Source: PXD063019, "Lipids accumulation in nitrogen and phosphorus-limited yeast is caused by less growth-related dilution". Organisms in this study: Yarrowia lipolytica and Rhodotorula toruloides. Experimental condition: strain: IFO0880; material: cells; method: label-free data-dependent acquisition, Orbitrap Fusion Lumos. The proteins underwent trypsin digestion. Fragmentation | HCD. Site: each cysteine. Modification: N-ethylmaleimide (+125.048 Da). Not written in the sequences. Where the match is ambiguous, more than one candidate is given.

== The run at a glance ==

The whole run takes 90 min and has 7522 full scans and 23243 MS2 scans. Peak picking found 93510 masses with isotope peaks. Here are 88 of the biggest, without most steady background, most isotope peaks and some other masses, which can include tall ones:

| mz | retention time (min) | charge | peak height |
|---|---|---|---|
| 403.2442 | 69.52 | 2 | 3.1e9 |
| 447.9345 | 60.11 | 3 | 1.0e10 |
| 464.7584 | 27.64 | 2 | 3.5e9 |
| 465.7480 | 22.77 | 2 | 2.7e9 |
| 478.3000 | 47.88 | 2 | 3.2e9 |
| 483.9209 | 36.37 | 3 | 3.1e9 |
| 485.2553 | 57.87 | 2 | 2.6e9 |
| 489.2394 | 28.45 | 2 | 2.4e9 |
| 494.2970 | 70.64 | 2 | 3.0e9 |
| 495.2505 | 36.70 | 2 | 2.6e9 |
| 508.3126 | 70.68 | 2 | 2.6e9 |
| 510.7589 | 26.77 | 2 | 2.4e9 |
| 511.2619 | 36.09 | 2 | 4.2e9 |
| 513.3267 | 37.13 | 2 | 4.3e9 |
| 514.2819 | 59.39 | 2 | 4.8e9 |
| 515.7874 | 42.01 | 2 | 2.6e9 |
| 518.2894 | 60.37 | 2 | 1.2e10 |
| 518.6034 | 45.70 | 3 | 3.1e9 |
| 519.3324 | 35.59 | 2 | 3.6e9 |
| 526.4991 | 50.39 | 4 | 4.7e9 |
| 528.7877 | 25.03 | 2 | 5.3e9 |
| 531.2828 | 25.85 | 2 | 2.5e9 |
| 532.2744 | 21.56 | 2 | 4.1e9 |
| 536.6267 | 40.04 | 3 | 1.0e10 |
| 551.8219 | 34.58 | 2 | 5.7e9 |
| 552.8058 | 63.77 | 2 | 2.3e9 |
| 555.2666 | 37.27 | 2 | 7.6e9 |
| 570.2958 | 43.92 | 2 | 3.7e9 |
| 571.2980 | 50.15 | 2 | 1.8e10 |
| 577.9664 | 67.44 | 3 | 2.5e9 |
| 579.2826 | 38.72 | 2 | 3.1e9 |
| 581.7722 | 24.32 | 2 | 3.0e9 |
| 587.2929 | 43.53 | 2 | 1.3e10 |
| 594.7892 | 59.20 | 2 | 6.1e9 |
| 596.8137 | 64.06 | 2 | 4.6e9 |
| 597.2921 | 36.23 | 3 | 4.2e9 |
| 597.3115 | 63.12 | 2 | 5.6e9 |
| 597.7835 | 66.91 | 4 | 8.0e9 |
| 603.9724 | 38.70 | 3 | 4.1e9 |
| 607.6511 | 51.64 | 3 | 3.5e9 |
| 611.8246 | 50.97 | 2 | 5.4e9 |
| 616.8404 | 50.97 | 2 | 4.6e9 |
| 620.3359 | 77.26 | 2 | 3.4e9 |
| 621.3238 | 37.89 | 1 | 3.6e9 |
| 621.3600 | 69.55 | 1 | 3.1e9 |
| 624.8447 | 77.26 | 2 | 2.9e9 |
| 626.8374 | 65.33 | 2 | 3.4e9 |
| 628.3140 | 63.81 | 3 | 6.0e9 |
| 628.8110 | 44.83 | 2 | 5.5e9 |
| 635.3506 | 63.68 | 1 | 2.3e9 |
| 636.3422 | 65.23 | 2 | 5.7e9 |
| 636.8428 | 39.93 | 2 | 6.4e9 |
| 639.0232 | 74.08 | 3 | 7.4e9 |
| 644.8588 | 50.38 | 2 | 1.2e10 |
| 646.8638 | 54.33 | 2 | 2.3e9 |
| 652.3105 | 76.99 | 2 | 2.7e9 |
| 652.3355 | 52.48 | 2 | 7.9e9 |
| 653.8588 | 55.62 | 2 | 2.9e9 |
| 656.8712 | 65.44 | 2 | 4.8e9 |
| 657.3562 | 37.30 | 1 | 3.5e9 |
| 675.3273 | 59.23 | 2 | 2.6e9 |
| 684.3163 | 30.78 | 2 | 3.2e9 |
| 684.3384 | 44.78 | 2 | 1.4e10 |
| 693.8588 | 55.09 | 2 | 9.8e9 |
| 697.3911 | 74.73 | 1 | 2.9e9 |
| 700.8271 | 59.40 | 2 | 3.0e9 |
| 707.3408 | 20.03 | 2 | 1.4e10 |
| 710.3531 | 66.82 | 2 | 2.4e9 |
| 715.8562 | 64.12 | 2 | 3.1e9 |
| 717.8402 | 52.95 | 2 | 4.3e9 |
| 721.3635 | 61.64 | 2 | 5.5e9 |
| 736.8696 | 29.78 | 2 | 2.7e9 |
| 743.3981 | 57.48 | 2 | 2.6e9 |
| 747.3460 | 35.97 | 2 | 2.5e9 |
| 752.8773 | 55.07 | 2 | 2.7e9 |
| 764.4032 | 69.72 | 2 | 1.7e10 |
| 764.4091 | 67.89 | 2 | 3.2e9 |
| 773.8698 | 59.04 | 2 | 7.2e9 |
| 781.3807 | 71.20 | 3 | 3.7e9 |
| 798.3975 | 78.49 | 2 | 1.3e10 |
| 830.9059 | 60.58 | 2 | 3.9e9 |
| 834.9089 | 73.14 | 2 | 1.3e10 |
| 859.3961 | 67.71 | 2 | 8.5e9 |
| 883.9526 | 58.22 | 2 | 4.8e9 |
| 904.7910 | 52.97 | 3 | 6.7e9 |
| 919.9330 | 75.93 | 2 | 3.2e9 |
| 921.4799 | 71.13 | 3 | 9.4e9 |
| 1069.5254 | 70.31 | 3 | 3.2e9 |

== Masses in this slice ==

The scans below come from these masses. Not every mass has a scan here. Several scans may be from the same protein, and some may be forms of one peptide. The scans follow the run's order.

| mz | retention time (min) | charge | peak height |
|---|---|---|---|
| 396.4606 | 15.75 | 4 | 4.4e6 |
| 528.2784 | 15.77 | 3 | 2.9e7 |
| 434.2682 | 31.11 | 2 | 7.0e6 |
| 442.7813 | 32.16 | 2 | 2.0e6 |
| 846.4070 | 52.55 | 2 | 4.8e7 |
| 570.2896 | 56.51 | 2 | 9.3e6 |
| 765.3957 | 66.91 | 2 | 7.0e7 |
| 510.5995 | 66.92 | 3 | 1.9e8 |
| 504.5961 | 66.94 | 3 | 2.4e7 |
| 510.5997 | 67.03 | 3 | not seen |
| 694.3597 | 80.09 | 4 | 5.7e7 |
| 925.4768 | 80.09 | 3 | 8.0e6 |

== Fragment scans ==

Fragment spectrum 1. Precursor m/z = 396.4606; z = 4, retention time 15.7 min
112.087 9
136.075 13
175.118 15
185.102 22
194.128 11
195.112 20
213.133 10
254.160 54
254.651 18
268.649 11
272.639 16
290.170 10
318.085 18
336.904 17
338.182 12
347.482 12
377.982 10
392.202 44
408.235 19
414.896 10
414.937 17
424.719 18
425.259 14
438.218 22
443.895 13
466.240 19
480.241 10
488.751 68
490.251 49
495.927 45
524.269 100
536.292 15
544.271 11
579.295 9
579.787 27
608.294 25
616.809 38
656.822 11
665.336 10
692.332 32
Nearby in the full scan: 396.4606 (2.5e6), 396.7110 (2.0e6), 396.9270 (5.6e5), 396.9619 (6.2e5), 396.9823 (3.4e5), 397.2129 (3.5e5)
Possible peptides:
1) PRPGQAQRPEGAYR [99%]
From: BY PROTMAP: gi|472588454|gb|EMS25926.1| 40S ribosomal protein s10 [Rhodosporidium toruloides NP11] gi|647396246|emb|CDR38270.1| RHTO0S03e07228g1_1 [Rhodosporidium toruloides] (FGENESH: predicted gene_1.568, A0A0K3C7U8)
Annotated peaks: y9++ 524.269, y8++ 488.751, b2 254.160, y13+++ 495.927, b11+++ 392.202, y11++ 616.809, y6 692.332, y10-NH3++ 579.787, y11-NH3++ 608.294, y4 466.240, b4 408.235, y7++ 424.719, y1 175.118, b5 536.292, y12+++ 443.895, immonium Y 136.075, y2 338.182, b5++ 268.649, y12-NH3++ 656.822, y12++ 665.336, y8-NH3++ 480.241, b11-NH3++ 579.295, immonium R-NH3 112.087

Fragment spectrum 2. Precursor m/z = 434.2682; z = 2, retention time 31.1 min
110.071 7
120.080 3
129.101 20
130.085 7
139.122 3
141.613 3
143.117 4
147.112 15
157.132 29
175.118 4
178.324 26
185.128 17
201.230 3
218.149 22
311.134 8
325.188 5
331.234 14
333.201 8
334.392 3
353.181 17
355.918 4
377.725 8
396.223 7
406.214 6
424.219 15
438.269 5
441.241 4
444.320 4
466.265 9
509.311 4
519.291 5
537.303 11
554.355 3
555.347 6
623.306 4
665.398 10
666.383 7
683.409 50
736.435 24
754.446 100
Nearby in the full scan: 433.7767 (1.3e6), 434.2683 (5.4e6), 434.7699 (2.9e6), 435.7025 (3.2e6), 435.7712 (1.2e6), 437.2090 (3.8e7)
Possible peptides:
1) IAQQ[Ammonia-loss]IIAK [40%]
2) IAQ[Ammonia-loss]QIIAK [35%]
3) none of these [25%]
The peaks do not settle the modification site.
From: Thioredoxin-like [2Fe-2S] ferredoxin-domain containing protein (AAT19DRAFT_13214, A0A2T0ADW8), if the peptide is right
Annotated peaks for the first candidate: y7 754.446, y6 683.409, a2 157.132, y2 218.149, y1-H2O 129.101, b2 185.128, int QQ[Ammonia-loss]I 353.181, b4 424.219, y1 147.112, y3 331.234, b5 537.303, int QQ[Ammonia-loss]II 466.265, y7++ 377.725, int AQQ[Ammonia-loss] 311.134, y6-NH3 666.383, y1-NH3 130.085, a4 396.223, y5 555.347, b4-H2O 406.214, b5-H2O 519.291, y4 444.320, a5 509.311

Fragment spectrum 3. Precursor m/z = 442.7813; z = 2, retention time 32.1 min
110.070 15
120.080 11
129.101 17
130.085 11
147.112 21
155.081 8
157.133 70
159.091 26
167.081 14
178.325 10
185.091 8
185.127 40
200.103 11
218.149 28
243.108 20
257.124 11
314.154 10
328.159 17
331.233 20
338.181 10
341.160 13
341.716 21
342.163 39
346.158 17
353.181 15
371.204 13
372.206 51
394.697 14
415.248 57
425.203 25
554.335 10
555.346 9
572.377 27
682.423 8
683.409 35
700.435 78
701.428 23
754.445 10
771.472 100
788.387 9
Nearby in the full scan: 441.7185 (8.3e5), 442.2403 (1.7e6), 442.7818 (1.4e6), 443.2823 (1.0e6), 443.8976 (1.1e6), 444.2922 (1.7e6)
Possible peptides:
1) IAQQIIAK [95%]
From: Thioredoxin-like [2Fe-2S] ferredoxin-domain containing protein (AAT19DRAFT_13214, A0A2T0ADW8)
Annotated peaks: y7 771.472, y6 700.435, a2 157.133, b2 185.127, y6-NH3 683.409, y2 218.149, y5 572.377, y1 147.112, y3 331.233, y1-H2O 129.101, int AQQ 328.159, y1-NH3 130.085, int QQ 257.124, int AQ 200.103, y7-NH3 754.445, b5 554.335, y5-NH3 555.346

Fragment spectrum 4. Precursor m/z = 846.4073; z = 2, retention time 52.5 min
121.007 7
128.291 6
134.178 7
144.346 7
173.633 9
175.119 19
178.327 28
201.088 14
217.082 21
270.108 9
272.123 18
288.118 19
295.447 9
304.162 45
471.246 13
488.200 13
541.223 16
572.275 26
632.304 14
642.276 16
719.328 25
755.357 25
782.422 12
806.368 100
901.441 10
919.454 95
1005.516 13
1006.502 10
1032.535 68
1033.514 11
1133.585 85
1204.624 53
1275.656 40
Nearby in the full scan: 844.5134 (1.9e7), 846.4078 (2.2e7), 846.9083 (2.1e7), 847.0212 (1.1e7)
Possible peptides:
1) TDAEAATLLSSNVDER [99%]
From: methylisocitrate lyase (FGENESH: predicted gene_5.234, A0A0K3CD57)
Annotated peaks: y7 806.368, y8 919.454, y10 1133.585, y9 1032.535, y11 1204.624, y2 304.162, y12 1275.656, b8-H2O 755.357, y6 719.328, b2 217.082, b3 288.118, y1 175.119, int AEA 272.123, b7-H2O 642.276, b6-H2O 541.223, y5 632.304, int AE 201.088, b5 488.200, y8-H2O 901.441, b3-H2O 270.108

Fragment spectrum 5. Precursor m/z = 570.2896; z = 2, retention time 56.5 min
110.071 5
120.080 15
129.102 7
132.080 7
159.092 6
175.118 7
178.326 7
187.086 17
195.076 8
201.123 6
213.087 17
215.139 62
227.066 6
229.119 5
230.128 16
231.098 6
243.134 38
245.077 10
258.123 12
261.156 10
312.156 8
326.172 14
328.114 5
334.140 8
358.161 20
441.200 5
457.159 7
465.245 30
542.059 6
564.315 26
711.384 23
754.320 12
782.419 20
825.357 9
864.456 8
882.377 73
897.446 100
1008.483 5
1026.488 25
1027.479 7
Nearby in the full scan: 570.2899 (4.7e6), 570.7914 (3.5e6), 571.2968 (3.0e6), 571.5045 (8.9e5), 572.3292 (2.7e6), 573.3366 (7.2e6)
Possible peptides:
1) LEDAFVGFNK [99%]
From: Endosomal SPRY domain protein (Rt10032_c27g6837, A0A511KR11)
Annotated peaks: y8 897.446, a2 215.139, b2 243.134, y4 465.245, y5 564.315, y9 1026.488, y6 711.384, b3 358.161, y7 782.419, immonium F 120.080, int ED 245.077, y2 261.156, int DAF 334.140, y1-H2O 129.102, int ED-H2O 227.066, y9-H2O 1008.483

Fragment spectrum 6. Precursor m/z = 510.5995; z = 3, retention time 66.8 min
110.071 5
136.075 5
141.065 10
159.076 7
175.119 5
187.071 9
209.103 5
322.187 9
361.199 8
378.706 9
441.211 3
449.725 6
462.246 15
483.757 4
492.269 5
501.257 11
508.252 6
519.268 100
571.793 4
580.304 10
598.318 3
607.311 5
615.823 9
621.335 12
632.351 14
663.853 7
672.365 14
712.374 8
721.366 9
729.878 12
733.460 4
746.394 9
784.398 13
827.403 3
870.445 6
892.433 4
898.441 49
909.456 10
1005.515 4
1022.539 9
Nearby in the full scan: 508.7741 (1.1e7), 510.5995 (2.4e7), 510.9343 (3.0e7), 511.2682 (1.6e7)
Possible peptides:
1) ADIAHLYNIGTWR [99%]
From: FGENESH: predicted gene_1.177 protein (FGENESH: predicted gene_1.177, A0A0K3CB07)
Annotated peaks: y4 519.268, b8 898.441, y3 462.246, y5 632.351, y11++ 672.365, b7 784.398, y12++ 729.878, b6 621.335, y4-H2O 501.257, y9++ 580.304, y7 909.456, y8 1022.539, int IAH 322.187, y6 746.394, b2 187.071, y12-NH3++ 721.366, y10++ 615.823, y2 361.199, a2 159.076, y11-NH3++ 663.853, b5 508.252, b8++ 449.725, a8 870.445, int AH 209.103, y1 175.119, immonium H 110.071, y10-NH3++ 607.311, immonium Y 136.075, y9-NH3++ 571.793, y7-NH3 892.433, y8-NH3 1005.515, b8-NH3++ 441.211

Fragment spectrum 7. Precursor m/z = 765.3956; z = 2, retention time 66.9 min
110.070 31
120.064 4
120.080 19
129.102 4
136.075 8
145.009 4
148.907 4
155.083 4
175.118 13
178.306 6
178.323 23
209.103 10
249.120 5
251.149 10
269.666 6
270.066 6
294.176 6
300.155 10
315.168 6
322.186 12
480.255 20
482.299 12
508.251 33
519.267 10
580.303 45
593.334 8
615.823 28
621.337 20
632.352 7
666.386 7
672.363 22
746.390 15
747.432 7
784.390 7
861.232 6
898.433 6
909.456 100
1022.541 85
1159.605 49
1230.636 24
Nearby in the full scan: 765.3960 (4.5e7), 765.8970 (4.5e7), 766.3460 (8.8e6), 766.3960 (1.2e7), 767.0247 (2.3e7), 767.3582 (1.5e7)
Same neutral mass as scan 6, in a different charge state and at about the same time. Recurring here: scan 6's y4, y5, y6, y7, y8, y9++, y10++ and y11++.
Possible peptides:
1) ADIAHLYNIGTWR [99%]
From: FGENESH: predicted gene_1.177 protein (FGENESH: predicted gene_1.177, A0A0K3CB07)
Annotated peaks: y7 909.456, y8 1022.541, y9 1159.605, y9++ 580.303, b5 508.251, immonium H 110.070, y10++ 615.823, y10 1230.636, y11++ 672.363, b6 621.337, a5 480.255, y6 746.390, y1 175.118, int IAH 322.186, y4 519.267, int AH 209.103, int HL 251.149, b3 300.155, immonium Y 136.075, y5 632.352, b8 898.433

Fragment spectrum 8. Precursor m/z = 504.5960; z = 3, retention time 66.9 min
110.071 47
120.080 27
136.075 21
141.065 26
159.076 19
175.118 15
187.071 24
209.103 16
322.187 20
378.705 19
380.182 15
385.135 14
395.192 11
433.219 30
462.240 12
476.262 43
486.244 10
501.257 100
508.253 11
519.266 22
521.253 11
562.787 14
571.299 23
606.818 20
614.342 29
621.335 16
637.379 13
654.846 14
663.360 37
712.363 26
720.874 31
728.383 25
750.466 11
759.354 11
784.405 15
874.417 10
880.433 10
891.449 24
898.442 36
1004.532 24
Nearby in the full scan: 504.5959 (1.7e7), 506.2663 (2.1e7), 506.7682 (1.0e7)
Possible peptides: no peptide assigned

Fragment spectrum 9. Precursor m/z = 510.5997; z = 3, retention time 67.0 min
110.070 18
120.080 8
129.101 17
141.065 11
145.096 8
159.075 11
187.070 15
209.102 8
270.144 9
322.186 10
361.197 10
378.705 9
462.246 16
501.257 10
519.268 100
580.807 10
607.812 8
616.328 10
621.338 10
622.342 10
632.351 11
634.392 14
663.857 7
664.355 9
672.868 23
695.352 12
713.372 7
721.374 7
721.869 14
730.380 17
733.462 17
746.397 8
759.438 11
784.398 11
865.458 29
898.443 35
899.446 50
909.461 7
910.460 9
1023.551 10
The same precursor as scan 6 and at about the same time. Shared peaks include scan 6's b7, b8, y2, y3, y4, y5, y6 and y7.
Possible peptides:
1) ADIAHLYNIGTWR [99%]
From: FGENESH: predicted gene_1.177 protein (FGENESH: predicted gene_1.177, A0A0K3CB07)
Annotated peaks: y4 519.268, b8 898.443, immonium H 110.070, y3 462.246, b2 187.070, a2 159.075, y5 632.351, b7 784.398, int IAH 322.186, y4-H2O 501.257, y2 361.197, b6 621.338, y11-NH3++ 13C 664.355, y6 746.397, int AH 209.102, y11-NH3++ 663.857, y12-NH3++ 721.374, y7 909.461

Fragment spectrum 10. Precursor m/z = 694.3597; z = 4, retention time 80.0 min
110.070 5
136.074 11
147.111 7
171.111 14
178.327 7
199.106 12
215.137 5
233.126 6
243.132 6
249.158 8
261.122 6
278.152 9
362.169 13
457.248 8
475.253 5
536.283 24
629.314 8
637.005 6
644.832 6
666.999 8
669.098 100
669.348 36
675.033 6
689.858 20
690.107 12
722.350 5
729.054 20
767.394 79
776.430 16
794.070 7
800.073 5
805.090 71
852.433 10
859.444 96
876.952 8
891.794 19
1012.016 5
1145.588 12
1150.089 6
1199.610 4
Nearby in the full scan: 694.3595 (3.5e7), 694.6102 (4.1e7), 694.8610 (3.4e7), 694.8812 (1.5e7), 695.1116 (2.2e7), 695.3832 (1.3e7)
Possible peptides:
1) TPYIDYLRPIVADADTGHGGLTAVMK [99%]
From: methylisocitrate lyase (FGENESH: predicted gene_5.234, A0A0K3CD57)
Annotated peaks: y25++++ 669.098, y24+++ 859.444, y22+++ 767.394, y23+++ 805.090, y25++++ 13C 669.348, y11++ 536.283, precursor-H2O++++ 689.858, y21+++ 729.054, y25+++ 891.794, y8 776.430, a2 171.111, b3 362.169, b2 199.106, precursor-NH3++++ 690.107, immonium Y 136.074, b15++ 852.433, y2 278.152, y18++ 876.952, y13++ 629.314, b18+++ 666.999, y9++ 457.248, y1 147.111, y2-NH3 261.122, y24++++ 644.832, y19+++ 637.005, y15++ 722.350, int LT 215.137, b23+++ 800.073, immonium H 110.070, b4 475.253, b23++ 1199.610

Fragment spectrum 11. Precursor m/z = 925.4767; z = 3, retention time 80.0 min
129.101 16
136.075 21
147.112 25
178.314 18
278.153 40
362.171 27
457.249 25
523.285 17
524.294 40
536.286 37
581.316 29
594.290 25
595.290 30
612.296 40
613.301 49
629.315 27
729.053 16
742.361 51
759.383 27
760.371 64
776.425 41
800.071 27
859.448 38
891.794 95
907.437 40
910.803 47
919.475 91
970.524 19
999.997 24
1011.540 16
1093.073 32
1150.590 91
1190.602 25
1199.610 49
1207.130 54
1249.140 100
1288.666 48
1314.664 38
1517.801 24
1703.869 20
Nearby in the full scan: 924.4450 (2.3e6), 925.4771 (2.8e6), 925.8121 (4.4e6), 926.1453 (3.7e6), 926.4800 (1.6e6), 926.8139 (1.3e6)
The same neutral mass as scan 10, at another charge and at about the same time. Recurring here: scan 10's y1, y2, y8, y9++, y11++, y13++, y24+++ and y25+++.
Possible peptides:
1) TPYIDYLRPIVADADTGHGGLTAVMK [99%]
From: methylisocitrate lyase (FGENESH: predicted gene_5.234, A0A0K3CD57)
Annotated peaks: b24++ 1249.140, y25+++ 891.794, precursor-H2O+++ 919.475, y22++ 1150.590, y23++ 1207.130, b23++ 1199.610, y24++ 1288.666, y8 776.425, y2 278.153, y24+++ 859.448, b25++ 1314.664, y11++ 536.286, y21++ 1093.073, b3 362.171, y13++ 629.315, b23-H2O++ 1190.602, y9++ 457.249, y1 147.112, b18++ 999.997, b13 1517.801, immonium Y 136.075, b15 1703.869, y10 970.524, y20++ 1011.540, y1-H2O 129.101

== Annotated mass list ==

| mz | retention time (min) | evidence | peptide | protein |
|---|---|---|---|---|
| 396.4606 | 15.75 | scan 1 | PRPGQAQRPEGAYR | BY PROTMAP: gi|472588454|gb|EMS25926.1| 40S ribosomal protein s10 [Rhodosporidium toruloides NP11] gi|647396246|emb|CDR38270.1| RHTO0S03e07228g1_1 [Rhodosporidium toruloides] (A0A0K3C7U8) |
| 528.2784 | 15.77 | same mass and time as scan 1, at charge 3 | PRPGQAQRPEGAYR | BY PROTMAP: gi|472588454|gb|EMS25926.1| 40S ribosomal protein s10 [Rhodosporidium toruloides NP11] gi|647396246|emb|CDR38270.1| RHTO0S03e07228g1_1 [Rhodosporidium toruloides] (A0A0K3C7U8) |
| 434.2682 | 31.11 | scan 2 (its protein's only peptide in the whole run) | IAQQ[Ammonia-loss]IIAK (only a guess) | Thioredoxin-like [2Fe-2S] ferredoxin-domain containing protein (A0A2T0ADW8), if the peptide is right (rests on one peptide) |
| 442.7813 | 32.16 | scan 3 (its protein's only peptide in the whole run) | IAQQIIAK | Thioredoxin-like [2Fe-2S] ferredoxin-domain containing protein (A0A2T0ADW8) (rests on one peptide) |
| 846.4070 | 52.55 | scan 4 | TDAEAATLLSSNVDER | methylisocitrate lyase (A0A0K3CD57) |
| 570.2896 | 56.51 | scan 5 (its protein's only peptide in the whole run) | LEDAFVGFNK | Endosomal SPRY domain protein (A0A511KR11) (rests on one peptide) |
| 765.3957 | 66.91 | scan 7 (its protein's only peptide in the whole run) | ADIAHLYNIGTWR | FGENESH: predicted gene_1.177 protein (A0A0K3CB07) (rests on one peptide) |
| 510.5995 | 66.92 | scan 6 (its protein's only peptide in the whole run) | ADIAHLYNIGTWR | FGENESH: predicted gene_1.177 protein (A0A0K3CB07) (rests on one peptide) |
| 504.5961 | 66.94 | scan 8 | unassigned | - |
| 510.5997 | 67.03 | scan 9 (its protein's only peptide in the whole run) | ADIAHLYNIGTWR | FGENESH: predicted gene_1.177 protein (A0A0K3CB07) (rests on one peptide) |
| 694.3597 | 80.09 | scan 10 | TPYIDYLRPIVADADTGHGGLTAVMK | methylisocitrate lyase (A0A0K3CD57) |
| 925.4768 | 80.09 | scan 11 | TPYIDYLRPIVADADTGHGGLTAVMK | methylisocitrate lyase (A0A0K3CD57) |

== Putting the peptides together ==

- Scans 4, 10 and 11: 2 peptides of methylisocitrate lyase (FGENESH: predicted gene_5.234, A0A0K3CD57). These scans cover residues 175-200 and 279-294 of its 992 residues.